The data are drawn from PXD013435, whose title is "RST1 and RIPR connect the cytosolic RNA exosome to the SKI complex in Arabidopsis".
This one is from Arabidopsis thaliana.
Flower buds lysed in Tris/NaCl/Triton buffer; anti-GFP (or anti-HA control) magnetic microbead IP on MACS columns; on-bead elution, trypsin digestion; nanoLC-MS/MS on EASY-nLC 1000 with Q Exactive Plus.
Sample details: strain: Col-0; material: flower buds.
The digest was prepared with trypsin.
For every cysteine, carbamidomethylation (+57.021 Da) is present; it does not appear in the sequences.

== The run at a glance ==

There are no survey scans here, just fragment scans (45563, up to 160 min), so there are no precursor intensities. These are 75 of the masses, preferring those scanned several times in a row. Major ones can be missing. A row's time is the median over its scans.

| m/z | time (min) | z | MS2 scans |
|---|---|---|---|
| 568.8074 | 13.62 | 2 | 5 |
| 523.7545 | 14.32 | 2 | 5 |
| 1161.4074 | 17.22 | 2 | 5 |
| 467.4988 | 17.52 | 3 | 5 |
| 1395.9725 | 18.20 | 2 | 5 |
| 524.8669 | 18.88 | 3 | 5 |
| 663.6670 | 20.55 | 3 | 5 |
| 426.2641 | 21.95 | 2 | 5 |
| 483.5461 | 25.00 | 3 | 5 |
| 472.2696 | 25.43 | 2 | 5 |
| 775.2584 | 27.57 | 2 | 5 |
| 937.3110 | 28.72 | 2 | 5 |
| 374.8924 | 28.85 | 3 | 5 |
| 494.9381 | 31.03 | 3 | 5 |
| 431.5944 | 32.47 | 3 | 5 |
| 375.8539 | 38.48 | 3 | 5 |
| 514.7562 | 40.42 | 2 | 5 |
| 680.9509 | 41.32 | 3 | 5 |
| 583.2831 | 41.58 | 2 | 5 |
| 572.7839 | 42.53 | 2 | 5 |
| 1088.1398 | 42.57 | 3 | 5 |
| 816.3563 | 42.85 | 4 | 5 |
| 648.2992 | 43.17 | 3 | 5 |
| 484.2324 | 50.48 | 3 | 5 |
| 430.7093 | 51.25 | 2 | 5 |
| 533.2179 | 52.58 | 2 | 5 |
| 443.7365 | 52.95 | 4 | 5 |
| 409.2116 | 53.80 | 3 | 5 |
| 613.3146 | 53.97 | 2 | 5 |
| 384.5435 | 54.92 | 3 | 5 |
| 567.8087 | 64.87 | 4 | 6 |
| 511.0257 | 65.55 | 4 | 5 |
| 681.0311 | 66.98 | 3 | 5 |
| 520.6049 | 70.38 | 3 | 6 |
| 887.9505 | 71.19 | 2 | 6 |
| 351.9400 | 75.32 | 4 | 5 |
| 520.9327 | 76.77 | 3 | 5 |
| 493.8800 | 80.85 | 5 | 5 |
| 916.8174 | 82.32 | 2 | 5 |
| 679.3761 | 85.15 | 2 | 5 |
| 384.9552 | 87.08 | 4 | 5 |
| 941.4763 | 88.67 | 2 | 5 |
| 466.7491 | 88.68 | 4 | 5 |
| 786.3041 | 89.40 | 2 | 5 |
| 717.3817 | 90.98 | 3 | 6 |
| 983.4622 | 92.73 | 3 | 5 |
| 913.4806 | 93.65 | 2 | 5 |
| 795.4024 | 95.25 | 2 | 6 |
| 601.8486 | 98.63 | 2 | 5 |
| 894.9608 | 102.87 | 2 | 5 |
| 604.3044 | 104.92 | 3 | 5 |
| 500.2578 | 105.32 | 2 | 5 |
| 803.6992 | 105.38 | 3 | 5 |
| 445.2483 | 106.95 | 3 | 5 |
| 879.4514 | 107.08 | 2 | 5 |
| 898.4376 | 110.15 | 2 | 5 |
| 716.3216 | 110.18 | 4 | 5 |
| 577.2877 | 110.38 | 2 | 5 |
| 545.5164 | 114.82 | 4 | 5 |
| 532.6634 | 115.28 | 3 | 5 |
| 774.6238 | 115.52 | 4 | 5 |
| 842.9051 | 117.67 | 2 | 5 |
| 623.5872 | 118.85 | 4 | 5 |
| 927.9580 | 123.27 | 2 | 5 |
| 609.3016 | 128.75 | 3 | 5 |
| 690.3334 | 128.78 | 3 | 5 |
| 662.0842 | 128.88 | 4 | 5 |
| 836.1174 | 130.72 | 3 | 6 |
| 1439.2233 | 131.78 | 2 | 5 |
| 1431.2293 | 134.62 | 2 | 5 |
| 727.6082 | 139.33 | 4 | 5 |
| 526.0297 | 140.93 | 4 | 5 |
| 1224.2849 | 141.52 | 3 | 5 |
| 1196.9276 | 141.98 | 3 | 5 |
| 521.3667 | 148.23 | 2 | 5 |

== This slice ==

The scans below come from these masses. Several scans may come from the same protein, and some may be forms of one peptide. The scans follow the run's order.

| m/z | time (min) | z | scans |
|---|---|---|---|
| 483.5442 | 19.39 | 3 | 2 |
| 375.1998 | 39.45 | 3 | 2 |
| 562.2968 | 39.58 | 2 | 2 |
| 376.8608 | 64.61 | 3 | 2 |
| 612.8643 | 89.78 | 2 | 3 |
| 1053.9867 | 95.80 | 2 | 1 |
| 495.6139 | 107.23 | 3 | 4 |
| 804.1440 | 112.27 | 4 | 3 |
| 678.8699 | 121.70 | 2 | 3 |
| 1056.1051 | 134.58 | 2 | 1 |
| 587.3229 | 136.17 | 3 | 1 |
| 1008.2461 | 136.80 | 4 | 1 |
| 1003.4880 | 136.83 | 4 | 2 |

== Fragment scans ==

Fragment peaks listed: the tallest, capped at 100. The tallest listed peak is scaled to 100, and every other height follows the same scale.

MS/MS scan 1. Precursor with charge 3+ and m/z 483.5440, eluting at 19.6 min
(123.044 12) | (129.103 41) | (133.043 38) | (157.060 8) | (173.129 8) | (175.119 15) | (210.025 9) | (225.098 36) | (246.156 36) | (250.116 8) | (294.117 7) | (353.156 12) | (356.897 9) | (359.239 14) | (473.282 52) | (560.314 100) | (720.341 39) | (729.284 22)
What each peak is: 133.043 imm C(cam); 175.119 y(1); 225.098 b(2); 246.156 y(2); 353.156 b(3); 359.239 y(3); 473.282 y(4); 560.314 y(5); 720.341 y(6); 729.284 b(7)
Putative IDs: {"SHQSSSDCSNLAR": 0.99}
Source protein: Glycosyltransferase-like KOBITO 1 (ELD1, Q9C9Z9)

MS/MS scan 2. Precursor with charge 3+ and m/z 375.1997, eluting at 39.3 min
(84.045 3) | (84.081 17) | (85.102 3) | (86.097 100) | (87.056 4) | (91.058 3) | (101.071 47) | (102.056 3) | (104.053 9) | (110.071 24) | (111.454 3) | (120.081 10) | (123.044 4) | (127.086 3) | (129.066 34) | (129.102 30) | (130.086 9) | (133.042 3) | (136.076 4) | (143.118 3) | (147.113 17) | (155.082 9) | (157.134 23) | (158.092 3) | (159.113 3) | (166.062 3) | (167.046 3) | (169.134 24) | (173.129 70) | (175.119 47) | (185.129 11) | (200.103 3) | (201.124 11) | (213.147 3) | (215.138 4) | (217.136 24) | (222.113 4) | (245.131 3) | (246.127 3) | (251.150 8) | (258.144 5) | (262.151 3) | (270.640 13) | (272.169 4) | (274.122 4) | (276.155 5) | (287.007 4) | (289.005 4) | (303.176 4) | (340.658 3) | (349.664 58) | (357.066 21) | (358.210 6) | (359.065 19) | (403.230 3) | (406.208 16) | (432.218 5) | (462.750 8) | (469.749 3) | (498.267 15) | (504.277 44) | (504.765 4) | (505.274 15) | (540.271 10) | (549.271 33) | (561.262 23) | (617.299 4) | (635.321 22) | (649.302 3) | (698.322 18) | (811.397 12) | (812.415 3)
What each peak is: 84.045 imm E-H2O; 86.097 imm L/I; 101.071 a(2); 102.056 imm E; 110.071 imm H; 129.066 b(2); 157.134 AL-CO internal; 158.092 y(1)-NH3; 175.119 y(1); 185.129 AL internal; 200.103 b(3); 251.150 LH internal; 303.176 y(3); 340.658 y(6)-H2O++; 349.664 y(6)++; 406.208 y(7)++; 432.218 y(4); 462.750 y(8)++; 498.267 y(9)++; 561.262 y(5); 698.322 y(6); 811.397 y(7)
Putative IDs: {"GAALLHEEGAR": 0.99}
Source protein: Ribose-phosphate pyrophosphokinase 2, chloroplastic (PRS2, Q42583)

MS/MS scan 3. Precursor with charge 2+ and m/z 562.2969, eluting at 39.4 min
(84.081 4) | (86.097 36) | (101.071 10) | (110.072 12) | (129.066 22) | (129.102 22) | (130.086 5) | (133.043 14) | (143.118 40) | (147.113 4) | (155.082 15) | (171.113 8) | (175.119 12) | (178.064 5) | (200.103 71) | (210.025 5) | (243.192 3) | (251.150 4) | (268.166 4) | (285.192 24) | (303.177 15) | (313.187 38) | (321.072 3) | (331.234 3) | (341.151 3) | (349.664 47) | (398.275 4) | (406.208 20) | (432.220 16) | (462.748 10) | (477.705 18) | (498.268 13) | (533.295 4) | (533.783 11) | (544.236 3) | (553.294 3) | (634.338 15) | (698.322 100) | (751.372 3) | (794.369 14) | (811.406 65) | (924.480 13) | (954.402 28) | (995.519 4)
Same neutral mass as scan 2, in a different charge state and at about the same time. The peaks in common include scan 2's y(3), y(4), y(6), y(6)++, y(7), y(7)++, y(8)++ and y(9)++.
What each peak is: 86.097 imm L/I; 101.071 a(2); 110.072 imm H; 129.066 b(2); 175.119 y(1); 200.103 b(3); 251.150 LH internal; 285.192 a(4); 303.177 y(3); 313.187 b(4); 341.151 y(6)-NH3++; 349.664 y(6)++; 406.208 y(7)++; 432.220 y(4); 462.748 y(8)++; 498.268 y(9)++; 533.783 y(10)++; 544.236 y(5)-NH3; 553.294 p-H2O++; 698.322 y(6); 811.406 y(7); 924.480 y(8); 995.519 y(9)
Putative IDs: {"GAALLHEEGAR": 0.99}
Source protein: Ribose-phosphate pyrophosphokinase 2, chloroplastic (PRS2, Q42583)

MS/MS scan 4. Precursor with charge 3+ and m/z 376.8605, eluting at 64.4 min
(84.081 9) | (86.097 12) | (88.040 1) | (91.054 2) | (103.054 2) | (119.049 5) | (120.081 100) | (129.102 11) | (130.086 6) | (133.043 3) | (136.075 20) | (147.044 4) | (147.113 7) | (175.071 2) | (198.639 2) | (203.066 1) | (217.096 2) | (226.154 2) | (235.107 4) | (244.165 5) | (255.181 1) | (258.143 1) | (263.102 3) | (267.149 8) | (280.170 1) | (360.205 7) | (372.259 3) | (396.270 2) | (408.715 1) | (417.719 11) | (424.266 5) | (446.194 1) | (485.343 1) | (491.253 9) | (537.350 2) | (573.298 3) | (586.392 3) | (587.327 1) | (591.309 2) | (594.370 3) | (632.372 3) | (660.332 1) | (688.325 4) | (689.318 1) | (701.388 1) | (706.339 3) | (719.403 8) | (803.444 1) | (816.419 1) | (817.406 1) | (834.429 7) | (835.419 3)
What each peak is: 84.081 imm K-NH3; 86.097 imm L/I; 88.040 imm D; 120.081 imm F; 129.102 y(1)-H2O; 130.086 y(1)-NH3; 147.113 y(1); 175.071 SS internal; 203.066 DS internal; 235.107 FD-CO internal; 258.143 y(2)-H2O; 263.102 FD internal; 267.149 a(2); 360.205 y(6)++; 408.715 y(7)-H2O++; 417.719 y(7)++; 491.253 y(8)++; 632.372 y(5); 701.388 y(6)-H2O; 719.403 y(6); 816.419 y(7)-H2O; 817.406 y(7)-NH3; 834.429 y(7)
Putative IDs: {"FFDSSRLEK": 0.99}
Source protein: Ribose-phosphate pyrophosphokinase 2, chloroplastic (PRS2, Q42583)

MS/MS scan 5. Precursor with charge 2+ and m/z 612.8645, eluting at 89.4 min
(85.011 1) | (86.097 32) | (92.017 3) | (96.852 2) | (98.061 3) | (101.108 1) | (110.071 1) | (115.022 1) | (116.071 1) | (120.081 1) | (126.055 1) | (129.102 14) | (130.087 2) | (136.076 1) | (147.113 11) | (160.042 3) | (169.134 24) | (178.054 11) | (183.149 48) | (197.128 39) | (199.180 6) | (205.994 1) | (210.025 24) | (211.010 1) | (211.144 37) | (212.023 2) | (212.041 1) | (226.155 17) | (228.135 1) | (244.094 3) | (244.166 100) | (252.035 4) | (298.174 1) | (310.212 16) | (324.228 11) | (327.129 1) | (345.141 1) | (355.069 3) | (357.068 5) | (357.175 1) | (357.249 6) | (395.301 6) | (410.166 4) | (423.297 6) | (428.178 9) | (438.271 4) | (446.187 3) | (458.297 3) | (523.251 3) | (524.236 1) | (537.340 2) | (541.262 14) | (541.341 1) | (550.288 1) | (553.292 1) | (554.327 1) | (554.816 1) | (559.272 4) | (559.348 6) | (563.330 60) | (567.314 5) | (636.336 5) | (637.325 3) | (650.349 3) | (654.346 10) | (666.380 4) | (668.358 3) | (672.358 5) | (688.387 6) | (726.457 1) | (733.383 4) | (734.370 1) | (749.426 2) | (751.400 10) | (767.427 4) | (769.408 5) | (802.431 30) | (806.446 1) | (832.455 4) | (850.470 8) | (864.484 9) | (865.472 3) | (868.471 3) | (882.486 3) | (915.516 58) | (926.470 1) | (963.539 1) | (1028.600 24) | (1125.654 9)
What each peak is: 86.097 imm L/I; 101.108 imm K; 129.102 y(1)-H2O; 130.087 y(1)-NH3; 147.113 y(1); 169.134 a(2); 183.149 PI-CO internal; 197.128 b(2); 211.144 PI internal; 226.155 y(2)-H2O; 228.135 IN internal; 244.094 NE internal; 244.166 y(2); 310.212 b(3); 324.228 PII internal; 327.129 NET-H2O internal; 345.141 NET internal; 357.175 INE internal; 357.249 y(3); 395.301 a(4); 423.297 b(4); 438.271 PIIN internal; 446.187 NETT internal; 458.297 y(4); 537.340 b(5); 554.327 y(10)-H2O++; 554.816 y(10)-NH3++; 559.348 y(5); 563.330 y(10)++; 567.314 PIINE internal; 666.380 b(6); 668.358 PIINET internal; 688.387 y(6); 749.426 b(7)-H2O; 767.427 b(7); 802.431 y(7); 850.470 b(8)-H2O; 868.471 b(8); 915.516 y(8); 1028.600 y(9); 1125.654 y(10)
Putative IDs: {"VPIINETTIPK": 0.99}
Source protein: Ribose-phosphate pyrophosphokinase 2, chloroplastic (PRS2, Q42583)

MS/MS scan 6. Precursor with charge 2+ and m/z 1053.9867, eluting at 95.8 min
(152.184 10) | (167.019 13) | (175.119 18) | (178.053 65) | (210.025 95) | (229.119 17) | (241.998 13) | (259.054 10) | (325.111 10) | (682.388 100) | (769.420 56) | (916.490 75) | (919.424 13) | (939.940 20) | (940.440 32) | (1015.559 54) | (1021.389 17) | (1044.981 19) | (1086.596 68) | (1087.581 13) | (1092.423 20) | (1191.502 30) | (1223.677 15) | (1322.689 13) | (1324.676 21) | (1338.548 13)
What each peak is: 175.119 y(1); 229.119 b(2); 682.388 y(6); 769.420 y(7); 916.490 y(8); 939.940 y(16)++; 940.440 y(16)++ 13C; 1015.559 y(9); 1021.389 b(8); 1044.981 p-H2O++; 1086.596 y(10); 1092.423 b(9); 1191.502 b(10); 1338.548 b(11)
Putative IDs: {"EVYACCTHAVFSPPAIER": 0.99}
Source protein: Ribose-phosphate pyrophosphokinase 2, chloroplastic (PRS2, Q42583) (or a close relative)

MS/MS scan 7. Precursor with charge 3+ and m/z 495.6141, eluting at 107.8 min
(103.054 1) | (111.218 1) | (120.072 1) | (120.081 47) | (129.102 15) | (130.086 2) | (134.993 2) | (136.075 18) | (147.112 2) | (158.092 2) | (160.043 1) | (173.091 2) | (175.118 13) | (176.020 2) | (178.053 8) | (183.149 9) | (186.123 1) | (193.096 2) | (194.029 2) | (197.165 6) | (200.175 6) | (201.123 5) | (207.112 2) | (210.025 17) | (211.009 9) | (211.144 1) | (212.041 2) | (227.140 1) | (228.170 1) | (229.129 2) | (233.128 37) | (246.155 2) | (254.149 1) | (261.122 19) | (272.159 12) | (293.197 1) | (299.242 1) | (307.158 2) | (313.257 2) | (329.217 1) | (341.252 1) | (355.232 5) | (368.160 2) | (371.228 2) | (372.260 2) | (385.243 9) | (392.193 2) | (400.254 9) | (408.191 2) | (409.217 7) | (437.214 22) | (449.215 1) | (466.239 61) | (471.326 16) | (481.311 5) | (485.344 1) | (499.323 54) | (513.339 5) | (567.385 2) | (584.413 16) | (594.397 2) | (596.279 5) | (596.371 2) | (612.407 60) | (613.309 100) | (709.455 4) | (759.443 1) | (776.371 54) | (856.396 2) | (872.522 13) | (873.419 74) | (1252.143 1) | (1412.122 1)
What each peak is: 120.081 imm F; 136.075 imm Y; 158.092 y(1)-NH3; 173.091 TA internal; 175.118 y(1); 200.175 a(2); 201.123 VT internal; 211.144 b(2)-NH3; 228.170 b(2); 229.129 y(2)-NH3; 233.128 PY-CO internal; 246.155 y(2); 254.149 VTA-H2O internal; 261.122 PY internal; 272.159 VTA internal; 307.158 y(5)++; 329.217 b(3); 355.232 b(7)++; 368.160 YFG internal; 371.228 VTAV internal; 372.260 a(4); 385.243 TAVI internal; 392.193 y(3)-NH3; 400.254 b(4); 408.191 PYF internal; 409.217 y(3); 437.214 y(7)++; 449.215 y(4)-NH3; 466.239 y(4); 471.326 a(5); 481.311 b(5)-H2O; 499.323 b(5); 584.413 a(6); 594.397 b(6)-H2O; 596.279 y(5)-NH3; 612.407 b(6); 613.309 y(5); 709.455 b(7); 776.371 y(6); 856.396 y(7)-NH3; 872.522 b(8); 873.419 y(7)
Putative IDs: {"KVTAVIPYFGYAR": 0.99}
Source protein: Ribose-phosphate pyrophosphokinase 2, chloroplastic (PRS2, Q42583) (or a close relative)

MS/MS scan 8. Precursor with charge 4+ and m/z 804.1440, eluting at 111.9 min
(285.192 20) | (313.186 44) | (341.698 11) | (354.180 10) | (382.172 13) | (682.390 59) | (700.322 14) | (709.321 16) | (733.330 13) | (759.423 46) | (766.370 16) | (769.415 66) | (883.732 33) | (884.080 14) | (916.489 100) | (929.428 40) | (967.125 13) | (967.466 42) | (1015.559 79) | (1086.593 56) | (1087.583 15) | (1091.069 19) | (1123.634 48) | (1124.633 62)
What each peak is: 285.192 a(4); 313.186 b(4); 341.698 y(6)++; 682.390 y(6); 709.321 b(19)+++; 769.415 y(7); 916.489 y(8); 929.428 y(24)+++; 967.125 y(25)+++; 967.466 y(25)+++ 13C; 1015.559 y(9); 1086.593 y(10)
Putative IDs: {"GAALLHEEGAREVYACCTHAVFSPPAIER at M+2": 0.90}
Source protein: Ribose-phosphate pyrophosphokinase 2, chloroplastic (PRS2, Q42583)

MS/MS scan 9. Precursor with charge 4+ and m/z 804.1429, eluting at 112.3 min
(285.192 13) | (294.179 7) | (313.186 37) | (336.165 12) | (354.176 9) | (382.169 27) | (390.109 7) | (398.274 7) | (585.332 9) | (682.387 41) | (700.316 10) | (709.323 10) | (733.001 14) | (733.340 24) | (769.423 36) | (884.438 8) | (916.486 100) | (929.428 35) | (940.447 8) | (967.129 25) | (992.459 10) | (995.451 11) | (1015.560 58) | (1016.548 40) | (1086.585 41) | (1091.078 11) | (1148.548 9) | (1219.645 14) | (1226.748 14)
What each peak is: 285.192 a(4); 313.186 b(4); 585.332 y(5); 682.387 y(6); 709.323 b(19)+++; 733.001 b(20)+++; 733.340 b(20)+++ 13C; 769.423 y(7); 916.486 y(8); 929.428 y(24)+++; 967.129 y(25)+++; 1015.560 y(9); 1086.585 y(10); 1148.548 b(21)++
Putative IDs: {"GAALLHEEGAREVYACCTHAVFSPPAIER at M+2": 0.90}
Source protein: Ribose-phosphate pyrophosphokinase 2, chloroplastic (PRS2, Q42583)

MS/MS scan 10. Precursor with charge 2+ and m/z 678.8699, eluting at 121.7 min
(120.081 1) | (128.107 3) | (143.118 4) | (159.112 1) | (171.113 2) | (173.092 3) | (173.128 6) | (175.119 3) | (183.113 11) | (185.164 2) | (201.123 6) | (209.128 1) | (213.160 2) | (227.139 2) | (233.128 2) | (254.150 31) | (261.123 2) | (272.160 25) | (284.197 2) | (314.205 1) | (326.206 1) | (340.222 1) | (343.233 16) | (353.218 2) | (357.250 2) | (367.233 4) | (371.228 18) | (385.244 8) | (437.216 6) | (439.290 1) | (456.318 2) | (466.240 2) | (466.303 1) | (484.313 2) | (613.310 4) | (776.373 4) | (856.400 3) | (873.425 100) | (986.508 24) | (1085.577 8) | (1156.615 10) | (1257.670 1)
Against scan 7, the neutral mass is about 128.10 Da lighter. Shared peaks include scan 7's y(1), y(4), y(5), y(6), y(7) and y(7)++. Moved by the same mass: scan 7's b(3) to 201.123 (b(2) here), b(4) to 272.160 (b(3) here), b(5) to 371.228 (b(4) here), b(6) to 484.313 (b(5) here).
What each peak is: 120.081 imm F; 143.118 AV-CO internal; 171.113 AV internal; 173.092 TA internal; 173.128 a(2); 175.119 y(1); 183.113 b(2)-H2O; 185.164 VI-CO internal; 201.123 b(2); 213.160 VI internal; 233.128 PY-CO internal; 254.150 b(3)-H2O; 261.123 PY internal; 272.160 b(3); 284.197 AVI internal; 343.233 a(4); 353.218 b(4)-H2O; 371.228 b(4); 385.244 TAVI internal; 437.216 y(7)++; 456.318 a(5); 466.240 y(4); 466.303 b(5)-H2O; 484.313 b(5); 613.310 y(5); 776.373 y(6); 856.400 y(7)-NH3; 873.425 y(7); 986.508 y(8); 1085.577 y(9); 1156.615 y(10); 1257.670 y(11)
Putative IDs: {"VTAVIPYFGYAR": 0.99}
Source protein: Ribose-phosphate pyrophosphokinase 2, chloroplastic (PRS2, Q42583) (or a close relative)

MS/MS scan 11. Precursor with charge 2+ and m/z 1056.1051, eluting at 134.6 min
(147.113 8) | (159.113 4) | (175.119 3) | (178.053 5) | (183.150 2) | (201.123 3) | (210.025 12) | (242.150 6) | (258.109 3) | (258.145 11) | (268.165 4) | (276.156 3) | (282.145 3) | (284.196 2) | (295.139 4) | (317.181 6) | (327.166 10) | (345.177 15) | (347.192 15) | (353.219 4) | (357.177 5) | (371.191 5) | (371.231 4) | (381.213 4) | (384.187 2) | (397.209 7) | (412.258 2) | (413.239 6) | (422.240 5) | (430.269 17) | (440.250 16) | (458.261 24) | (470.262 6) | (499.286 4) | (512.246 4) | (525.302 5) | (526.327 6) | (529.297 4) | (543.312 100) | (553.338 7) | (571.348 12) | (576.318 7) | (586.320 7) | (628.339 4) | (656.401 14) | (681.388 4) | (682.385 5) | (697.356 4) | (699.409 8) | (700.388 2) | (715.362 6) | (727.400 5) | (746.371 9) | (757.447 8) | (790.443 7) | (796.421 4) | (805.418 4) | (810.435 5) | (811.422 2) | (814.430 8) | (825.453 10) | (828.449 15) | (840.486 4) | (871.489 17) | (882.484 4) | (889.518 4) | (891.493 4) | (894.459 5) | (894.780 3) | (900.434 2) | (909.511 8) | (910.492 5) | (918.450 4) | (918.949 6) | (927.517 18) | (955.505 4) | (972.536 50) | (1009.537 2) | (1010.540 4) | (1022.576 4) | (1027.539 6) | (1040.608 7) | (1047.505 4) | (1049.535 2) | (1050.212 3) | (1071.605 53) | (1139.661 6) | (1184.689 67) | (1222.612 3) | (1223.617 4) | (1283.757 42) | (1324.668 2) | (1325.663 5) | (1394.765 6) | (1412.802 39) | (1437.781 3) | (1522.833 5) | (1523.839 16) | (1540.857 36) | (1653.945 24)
What each peak is: 147.113 y(1); 201.123 b(2); 242.150 LQ internal; 258.109 QE internal; 258.145 y(2)-H2O; 268.165 PVA internal; 276.156 y(2); 284.196 GLL internal; 317.181 a(4); 327.166 b(4)-H2O; 345.177 b(4); 347.192 y(3); 357.177 QEV internal; 371.191 LQE internal; 371.231 SGLL internal; 397.209 PVAE internal; 412.258 GLLQ internal; 430.269 a(5); 440.250 b(5)-H2O; 458.261 b(5); 470.262 LQEV internal; 525.302 y(5)-H2O; 543.312 y(5); 553.338 b(6)-H2O; 571.348 b(6); 656.401 y(6); 681.388 b(7)-H2O; 699.409 b(7); 757.447 y(7); 810.435 b(8)-H2O; 811.422 b(8)-NH3; 828.449 b(8); 871.489 y(8); 909.511 b(9)-H2O; 910.492 b(9)-NH3; 927.517 b(9); 955.505 y(9)-NH3; 972.536 y(9); 1040.608 b(10); 1071.605 y(10); 1139.661 b(11); 1184.689 y(11); 1283.757 y(12); 1412.802 y(13); 1523.839 y(14)-NH3; 1540.857 y(14); 1653.945 y(15)
Putative IDs: {"LSSGLLQEVIVTNTLPVAEK": 0.99}
Source protein: Ribose-phosphate pyrophosphokinase 2, chloroplastic (PRS2, Q42583)

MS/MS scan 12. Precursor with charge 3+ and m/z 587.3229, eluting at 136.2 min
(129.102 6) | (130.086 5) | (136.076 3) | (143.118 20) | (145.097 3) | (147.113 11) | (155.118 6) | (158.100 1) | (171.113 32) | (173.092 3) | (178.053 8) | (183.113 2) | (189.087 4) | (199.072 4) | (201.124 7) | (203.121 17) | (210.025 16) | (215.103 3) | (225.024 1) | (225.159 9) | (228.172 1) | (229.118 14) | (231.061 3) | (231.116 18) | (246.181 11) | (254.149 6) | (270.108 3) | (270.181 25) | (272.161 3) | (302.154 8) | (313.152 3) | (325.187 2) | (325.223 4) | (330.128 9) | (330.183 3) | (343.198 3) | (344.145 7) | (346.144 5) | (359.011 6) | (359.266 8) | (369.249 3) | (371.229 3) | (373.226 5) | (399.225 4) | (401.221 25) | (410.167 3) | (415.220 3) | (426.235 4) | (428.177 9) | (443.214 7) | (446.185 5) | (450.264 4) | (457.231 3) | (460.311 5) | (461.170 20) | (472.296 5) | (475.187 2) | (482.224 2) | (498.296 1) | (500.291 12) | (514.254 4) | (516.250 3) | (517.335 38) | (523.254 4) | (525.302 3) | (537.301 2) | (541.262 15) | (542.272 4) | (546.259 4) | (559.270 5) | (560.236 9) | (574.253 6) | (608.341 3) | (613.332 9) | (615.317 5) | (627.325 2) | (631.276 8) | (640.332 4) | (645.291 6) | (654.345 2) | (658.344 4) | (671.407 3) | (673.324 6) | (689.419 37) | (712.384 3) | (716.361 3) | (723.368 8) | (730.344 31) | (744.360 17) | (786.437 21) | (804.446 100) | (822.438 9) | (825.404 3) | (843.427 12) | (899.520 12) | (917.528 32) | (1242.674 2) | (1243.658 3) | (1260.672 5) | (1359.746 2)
What each peak is: 129.102 y(1)-H2O; 130.086 y(1)-NH3; 143.118 a(2); 145.097 TA-CO internal; 147.113 y(1); 171.113 b(2); 173.092 TA internal; 201.124 DI-CO internal; 203.121 VM-CO internal; 215.103 VD internal; 228.172 y(2)-H2O; 229.118 DI internal; 231.061 DD internal; 231.116 VM internal; 246.181 y(2); 254.149 GTI-H2O internal; 270.181 b(3); 272.161 GTI internal; 302.154 AVM internal; 330.128 VDD internal; 330.183 VMV internal; 343.198 AGTI internal; 344.145 DDI internal; 346.144 MVD internal; 359.266 y(3); 371.229 GTIV internal; 373.226 a(4); 401.221 b(4); 443.214 VDDI internal; 450.264 y(9)-H2O++; 457.231 DDII internal; 460.311 y(4); 461.170 MVDD internal; 472.296 a(5); 500.291 b(5); 517.335 y(5); 615.317 b(6); 671.407 y(7)-H2O; 689.419 y(7); 730.344 b(7); 786.437 y(8)-H2O; 804.446 y(8); 822.438 y(16)-NH3++; 843.427 b(8); 899.520 y(9)-H2O; 917.528 y(9); 1260.672 y(12); 1359.746 y(13)
Putative IDs: {"VAVMVDDIIDTAGTIVK": 0.99}
Source protein: Ribose-phosphate pyrophosphokinase 2, chloroplastic (PRS2, Q42583)

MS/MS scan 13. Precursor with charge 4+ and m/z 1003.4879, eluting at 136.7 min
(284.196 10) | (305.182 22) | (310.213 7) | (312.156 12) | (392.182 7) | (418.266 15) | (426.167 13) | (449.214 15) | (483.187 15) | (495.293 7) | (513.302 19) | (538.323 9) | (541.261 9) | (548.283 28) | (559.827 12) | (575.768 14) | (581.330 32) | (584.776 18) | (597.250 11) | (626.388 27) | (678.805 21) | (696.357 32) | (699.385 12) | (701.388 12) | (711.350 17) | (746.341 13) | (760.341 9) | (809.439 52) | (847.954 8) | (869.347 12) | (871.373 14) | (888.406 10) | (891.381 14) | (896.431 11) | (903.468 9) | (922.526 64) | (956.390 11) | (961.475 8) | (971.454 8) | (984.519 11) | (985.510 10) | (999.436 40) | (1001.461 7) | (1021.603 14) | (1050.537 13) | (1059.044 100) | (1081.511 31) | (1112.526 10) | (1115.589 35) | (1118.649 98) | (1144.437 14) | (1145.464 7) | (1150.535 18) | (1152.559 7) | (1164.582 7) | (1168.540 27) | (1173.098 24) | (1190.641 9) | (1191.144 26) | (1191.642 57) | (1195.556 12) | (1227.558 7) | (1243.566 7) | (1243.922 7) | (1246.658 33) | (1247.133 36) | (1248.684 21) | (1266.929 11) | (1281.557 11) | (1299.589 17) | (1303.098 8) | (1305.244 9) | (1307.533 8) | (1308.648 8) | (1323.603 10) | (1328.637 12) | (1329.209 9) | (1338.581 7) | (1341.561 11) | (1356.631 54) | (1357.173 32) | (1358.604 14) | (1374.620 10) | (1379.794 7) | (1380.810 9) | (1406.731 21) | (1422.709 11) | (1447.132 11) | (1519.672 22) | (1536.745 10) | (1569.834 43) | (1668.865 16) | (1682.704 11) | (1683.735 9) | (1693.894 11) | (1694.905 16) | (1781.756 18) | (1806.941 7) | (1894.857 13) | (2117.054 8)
What each peak is: 284.196 b(3); 305.182 y(3); 310.213 IPV internal; 312.156 PVD internal; 392.182 LDY internal; 418.266 y(4); 426.167 YFD internal; 449.214 PVDH internal; 483.187 GYFD internal; 538.323 PVILD internal; 541.261 b(10)++; 548.283 PVDHV internal; 559.827 y(10)++; 575.768 b(11)-H2O++; 581.330 y(5); 584.776 b(11)++; 678.805 b(13)++; 696.357 y(6); 701.388 PVILDY internal; 711.350 PVDHVY internal; 760.341 b(14)++; 809.439 y(7); 891.381 b(16)++; 896.431 b(8); 903.468 y(15)++; 922.526 y(8); 1021.603 y(9); 1050.537 y(18)-NH3++; 1059.044 y(18)++; 1081.511 b(10); 1115.589 y(19)++; 1118.649 y(10); 1150.535 b(11)-H2O; 1164.582 y(20)-NH3++; 1168.540 b(11); 1173.098 y(20)++; 1266.929 y(33)+++; 1281.557 b(12)-H2O; 1299.589 b(12); 1303.098 b(23)++; 1338.581 b(13)-H2O; 1374.620 b(24)-NH3++; 1406.731 y(12); 1447.132 b(25)++; 1519.672 b(14); 1668.865 y(14); 1781.756 b(16); 1894.857 b(17); 2117.054 y(18)
Putative IDs: {"VLACDLHSGQSMGYFDIPVDHVYCQPVILDYLASK": 0.99}
Source protein: Ribose-phosphate pyrophosphokinase 2, chloroplastic (PRS2, Q42583) (or a close relative)

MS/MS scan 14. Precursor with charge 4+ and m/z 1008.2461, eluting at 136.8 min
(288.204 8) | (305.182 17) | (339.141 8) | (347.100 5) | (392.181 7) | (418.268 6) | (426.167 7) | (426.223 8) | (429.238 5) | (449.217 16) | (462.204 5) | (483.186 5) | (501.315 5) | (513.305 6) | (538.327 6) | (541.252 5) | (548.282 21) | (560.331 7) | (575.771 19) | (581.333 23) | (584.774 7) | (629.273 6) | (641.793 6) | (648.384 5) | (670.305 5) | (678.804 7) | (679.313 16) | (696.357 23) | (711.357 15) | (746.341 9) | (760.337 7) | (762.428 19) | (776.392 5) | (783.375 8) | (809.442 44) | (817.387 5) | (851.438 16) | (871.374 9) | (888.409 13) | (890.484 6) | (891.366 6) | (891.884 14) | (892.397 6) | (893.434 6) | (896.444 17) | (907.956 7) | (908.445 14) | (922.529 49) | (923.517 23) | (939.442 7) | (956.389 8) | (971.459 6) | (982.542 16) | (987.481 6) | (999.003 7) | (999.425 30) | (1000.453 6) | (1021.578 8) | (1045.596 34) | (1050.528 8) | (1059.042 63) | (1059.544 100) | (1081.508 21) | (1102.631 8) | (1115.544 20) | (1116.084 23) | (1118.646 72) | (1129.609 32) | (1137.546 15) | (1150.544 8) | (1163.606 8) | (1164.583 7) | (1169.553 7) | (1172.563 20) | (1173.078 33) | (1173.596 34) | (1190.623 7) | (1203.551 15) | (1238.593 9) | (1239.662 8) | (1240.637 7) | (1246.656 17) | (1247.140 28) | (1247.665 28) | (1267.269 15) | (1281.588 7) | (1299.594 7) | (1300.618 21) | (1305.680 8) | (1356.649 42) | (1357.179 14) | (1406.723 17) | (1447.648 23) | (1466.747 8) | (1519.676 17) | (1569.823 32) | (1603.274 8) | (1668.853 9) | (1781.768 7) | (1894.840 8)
What each peak is: 305.182 y(3); 347.100 ACD internal; 392.181 LDY internal; 418.268 y(4); 426.167 YFD internal; 426.223 b(4)-H2O; 483.186 GYFD internal; 538.327 PVILD internal; 541.252 b(10)++; 575.771 b(11)-H2O++; 581.333 y(5); 584.774 b(11)++; 641.793 b(12)-NH3++; 670.305 b(13)-NH3++; 678.804 b(13)++; 696.357 y(6); 760.337 b(14)++; 776.392 y(13)-H2O++; 809.442 y(7); 896.444 b(8); 922.529 y(8); 1021.578 y(9); 1081.508 b(10); 1118.646 y(10); 1150.544 b(11)-H2O; 1172.563 y(20)-NH3++; 1281.588 b(12)-H2O; 1299.594 b(12); 1406.723 y(12); 1519.676 b(14); 1569.823 y(13); 1668.853 y(14); 1781.768 b(16); 1894.840 b(17)
Putative IDs: {"VLACDLHSGQSMGYFDIPVDH[+15.9949]VYCQPVILDYLASK at M+3": 0.60, "VLACDLHSGQSMGYFDIP[+15.9949]VDHVYCQPVILDYLASK at M+3": 0.25, "VLACDLHSGQSM[+15.9949]GYFDIPVDHVYCQPVILDYLASK at M+3": 0.05}
Source protein: Ribose-phosphate pyrophosphokinase 2, chloroplastic (PRS2, Q42583) (or a close relative)

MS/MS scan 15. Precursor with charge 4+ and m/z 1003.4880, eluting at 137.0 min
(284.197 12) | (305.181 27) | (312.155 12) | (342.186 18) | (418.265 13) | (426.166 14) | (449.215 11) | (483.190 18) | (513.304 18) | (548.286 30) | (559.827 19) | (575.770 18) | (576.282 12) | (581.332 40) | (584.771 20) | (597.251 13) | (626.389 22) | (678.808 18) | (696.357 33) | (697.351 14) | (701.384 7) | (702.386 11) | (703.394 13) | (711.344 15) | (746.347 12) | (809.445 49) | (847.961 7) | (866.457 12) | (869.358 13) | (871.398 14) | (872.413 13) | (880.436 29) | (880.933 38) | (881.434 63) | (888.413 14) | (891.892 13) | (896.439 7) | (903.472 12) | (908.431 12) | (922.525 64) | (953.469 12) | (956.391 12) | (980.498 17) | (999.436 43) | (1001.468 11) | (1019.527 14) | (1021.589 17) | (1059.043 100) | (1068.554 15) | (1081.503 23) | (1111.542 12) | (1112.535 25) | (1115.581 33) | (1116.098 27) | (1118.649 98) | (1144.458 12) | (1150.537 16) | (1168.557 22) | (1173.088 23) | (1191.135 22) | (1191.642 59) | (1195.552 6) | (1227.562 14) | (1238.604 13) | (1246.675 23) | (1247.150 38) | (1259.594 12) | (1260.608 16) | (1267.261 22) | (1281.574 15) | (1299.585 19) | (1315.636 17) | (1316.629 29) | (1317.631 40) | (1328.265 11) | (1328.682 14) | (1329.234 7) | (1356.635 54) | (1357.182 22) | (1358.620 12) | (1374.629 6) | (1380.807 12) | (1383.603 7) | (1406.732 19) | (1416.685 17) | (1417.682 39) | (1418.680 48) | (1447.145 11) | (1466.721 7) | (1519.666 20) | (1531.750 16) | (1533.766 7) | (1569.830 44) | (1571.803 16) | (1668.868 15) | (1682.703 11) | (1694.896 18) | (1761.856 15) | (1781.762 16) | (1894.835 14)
Same precursor as scan 13 and at about the same time. Recurring here: that scan's y(10), y(10)++, y(12), y(14), y(15)++, y(18)++, y(19)++ and y(20)++.
What each peak is: 284.197 b(3); 305.181 y(3); 312.155 PVD internal; 418.265 y(4); 426.166 YFD internal; 449.215 PVDH internal; 483.190 GYFD internal; 548.286 PVDHV internal; 559.827 y(10)++; 575.770 b(11)-H2O++; 581.332 y(5); 584.771 b(11)++; 678.808 b(13)++; 696.357 y(6); 701.384 PVILDY internal; 711.344 PVDHVY internal; 809.445 y(7); 896.439 b(8); 903.472 y(15)++; 922.525 y(8); 953.469 b(9); 1021.589 y(9); 1059.043 y(18)++; 1081.503 b(10); 1115.581 y(19)++; 1118.649 y(10); 1150.537 b(11)-H2O; 1168.557 b(11); 1173.088 y(20)++; 1281.574 b(12)-H2O; 1299.585 b(12); 1406.732 y(12); 1447.145 b(25)++; 1519.666 b(14); 1668.868 y(14); 1781.762 b(16); 1894.835 b(17)
Putative IDs: {"VLACDLHSGQSMGYFDIPVDHVYCQPVILDYLASK": 0.99}
Source protein: Ribose-phosphate pyrophosphokinase 2, chloroplastic (PRS2, Q42583) (or a close relative)

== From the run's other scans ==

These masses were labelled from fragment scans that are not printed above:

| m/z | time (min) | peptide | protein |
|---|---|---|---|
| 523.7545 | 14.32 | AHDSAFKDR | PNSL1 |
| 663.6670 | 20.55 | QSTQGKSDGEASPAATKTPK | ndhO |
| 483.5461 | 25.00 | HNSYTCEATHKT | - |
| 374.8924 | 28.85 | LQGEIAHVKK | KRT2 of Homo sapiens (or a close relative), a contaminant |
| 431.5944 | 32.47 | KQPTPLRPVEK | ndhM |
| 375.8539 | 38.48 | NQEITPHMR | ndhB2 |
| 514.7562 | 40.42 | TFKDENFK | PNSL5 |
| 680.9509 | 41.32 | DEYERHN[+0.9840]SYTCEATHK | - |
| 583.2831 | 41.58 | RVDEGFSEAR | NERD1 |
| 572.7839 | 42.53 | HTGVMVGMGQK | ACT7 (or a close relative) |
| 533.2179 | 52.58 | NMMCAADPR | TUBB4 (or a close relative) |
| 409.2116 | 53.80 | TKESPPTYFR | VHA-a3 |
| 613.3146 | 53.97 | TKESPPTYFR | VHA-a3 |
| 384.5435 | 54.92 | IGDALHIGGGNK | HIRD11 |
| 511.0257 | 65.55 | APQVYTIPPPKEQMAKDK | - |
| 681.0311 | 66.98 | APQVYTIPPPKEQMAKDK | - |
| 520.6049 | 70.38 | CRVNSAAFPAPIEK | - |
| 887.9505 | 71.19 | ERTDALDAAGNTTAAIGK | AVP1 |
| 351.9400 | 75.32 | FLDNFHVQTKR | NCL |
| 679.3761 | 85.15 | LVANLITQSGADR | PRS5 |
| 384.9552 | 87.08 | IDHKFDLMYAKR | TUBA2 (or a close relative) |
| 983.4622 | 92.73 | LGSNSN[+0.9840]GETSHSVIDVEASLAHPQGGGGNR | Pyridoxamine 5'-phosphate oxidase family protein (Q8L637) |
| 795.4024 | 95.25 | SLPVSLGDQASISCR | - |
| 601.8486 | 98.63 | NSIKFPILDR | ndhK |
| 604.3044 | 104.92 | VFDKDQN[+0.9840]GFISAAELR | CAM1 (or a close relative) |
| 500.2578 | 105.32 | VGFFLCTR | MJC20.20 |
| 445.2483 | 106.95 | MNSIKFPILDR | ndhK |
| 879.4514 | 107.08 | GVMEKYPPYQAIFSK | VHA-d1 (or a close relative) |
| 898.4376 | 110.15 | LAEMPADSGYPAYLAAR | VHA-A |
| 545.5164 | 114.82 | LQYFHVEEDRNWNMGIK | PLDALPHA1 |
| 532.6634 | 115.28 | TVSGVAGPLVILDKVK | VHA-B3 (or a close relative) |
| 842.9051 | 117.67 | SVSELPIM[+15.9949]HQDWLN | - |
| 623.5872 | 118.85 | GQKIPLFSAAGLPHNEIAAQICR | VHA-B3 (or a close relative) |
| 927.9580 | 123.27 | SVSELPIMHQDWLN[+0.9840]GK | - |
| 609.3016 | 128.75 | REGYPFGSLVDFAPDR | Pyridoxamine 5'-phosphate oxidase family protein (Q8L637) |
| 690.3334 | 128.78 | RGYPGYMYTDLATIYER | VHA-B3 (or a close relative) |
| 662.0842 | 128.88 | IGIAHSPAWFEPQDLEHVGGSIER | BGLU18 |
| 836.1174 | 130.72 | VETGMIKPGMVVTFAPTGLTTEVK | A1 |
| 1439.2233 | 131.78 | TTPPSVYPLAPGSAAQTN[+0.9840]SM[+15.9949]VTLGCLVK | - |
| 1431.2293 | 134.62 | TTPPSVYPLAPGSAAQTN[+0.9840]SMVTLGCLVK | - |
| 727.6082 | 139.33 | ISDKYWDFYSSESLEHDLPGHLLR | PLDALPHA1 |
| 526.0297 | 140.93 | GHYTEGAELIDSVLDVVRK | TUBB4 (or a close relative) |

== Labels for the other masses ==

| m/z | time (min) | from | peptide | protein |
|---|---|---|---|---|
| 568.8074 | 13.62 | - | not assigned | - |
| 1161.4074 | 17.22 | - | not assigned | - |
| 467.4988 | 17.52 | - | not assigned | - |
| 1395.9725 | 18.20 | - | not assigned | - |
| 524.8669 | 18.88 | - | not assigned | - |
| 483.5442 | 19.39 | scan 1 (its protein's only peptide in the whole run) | SHQSSSDCSNLAR | ELD1 (rests on one peptide) |
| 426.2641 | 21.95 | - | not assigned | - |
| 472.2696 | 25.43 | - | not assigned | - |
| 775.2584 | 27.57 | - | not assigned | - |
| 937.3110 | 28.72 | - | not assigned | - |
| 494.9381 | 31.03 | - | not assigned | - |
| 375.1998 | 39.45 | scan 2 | GAALLHEEGAR | PRS2 |
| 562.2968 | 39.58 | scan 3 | GAALLHEEGAR | PRS2 |
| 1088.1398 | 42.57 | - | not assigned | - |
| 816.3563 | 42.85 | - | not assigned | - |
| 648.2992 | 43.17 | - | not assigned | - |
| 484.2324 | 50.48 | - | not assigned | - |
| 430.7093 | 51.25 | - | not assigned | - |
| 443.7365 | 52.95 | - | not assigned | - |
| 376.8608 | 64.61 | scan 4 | FFDSSRLEK | PRS2 |
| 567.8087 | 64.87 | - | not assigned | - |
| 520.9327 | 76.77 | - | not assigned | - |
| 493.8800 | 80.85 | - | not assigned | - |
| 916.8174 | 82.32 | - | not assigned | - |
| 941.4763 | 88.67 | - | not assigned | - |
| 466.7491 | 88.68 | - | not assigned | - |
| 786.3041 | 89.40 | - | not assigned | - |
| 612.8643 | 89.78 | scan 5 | VPIINETTIPK | PRS2 |
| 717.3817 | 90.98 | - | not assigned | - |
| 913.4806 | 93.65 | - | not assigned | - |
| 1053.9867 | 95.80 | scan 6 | EVYACCTHAVFSPPAIER | PRS2 (or a close relative) |
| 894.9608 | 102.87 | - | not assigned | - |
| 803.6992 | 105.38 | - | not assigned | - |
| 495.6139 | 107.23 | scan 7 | KVTAVIPYFGYAR | PRS2 (or a close relative) |
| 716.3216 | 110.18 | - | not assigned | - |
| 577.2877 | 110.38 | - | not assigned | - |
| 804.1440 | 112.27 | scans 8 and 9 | GAALLHEEGAREVYACCTHAVFSPPAIER at M+2 | PRS2 |
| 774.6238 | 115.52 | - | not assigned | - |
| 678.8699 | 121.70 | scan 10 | VTAVIPYFGYAR | PRS2 (or a close relative) |
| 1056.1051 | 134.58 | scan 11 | LSSGLLQEVIVTNTLPVAEK | PRS2 |
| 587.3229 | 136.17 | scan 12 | VAVMVDDIIDTAGTIVK | PRS2 |
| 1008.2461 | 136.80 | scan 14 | VLACDLHSGQSMGYFDIPVDH[+15.9949]VYCQPVILDYLASK at M+3 (site uncertain) | PRS2 (or a close relative) |
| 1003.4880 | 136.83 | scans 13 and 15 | VLACDLHSGQSMGYFDIPVDHVYCQPVILDYLASK | PRS2 (or a close relative) |
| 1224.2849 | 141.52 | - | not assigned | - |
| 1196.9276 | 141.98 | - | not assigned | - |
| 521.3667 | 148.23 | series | likely an ethoxylated polymer, in a series with steps of C2H4O | - |

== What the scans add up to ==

- Scans 2, 3, 4, 5, 6, 7, 8, 9, 10, 11, 12, 13, 14 and 15: 10 peptides of Ribose-phosphate pyrophosphokinase 2, chloroplastic (PRS2, Q42583). These scans cover residues 62-81, 170-182, 210-244 and 302-367 of its 400 residues. 4 of the peptides could also come from a close relative.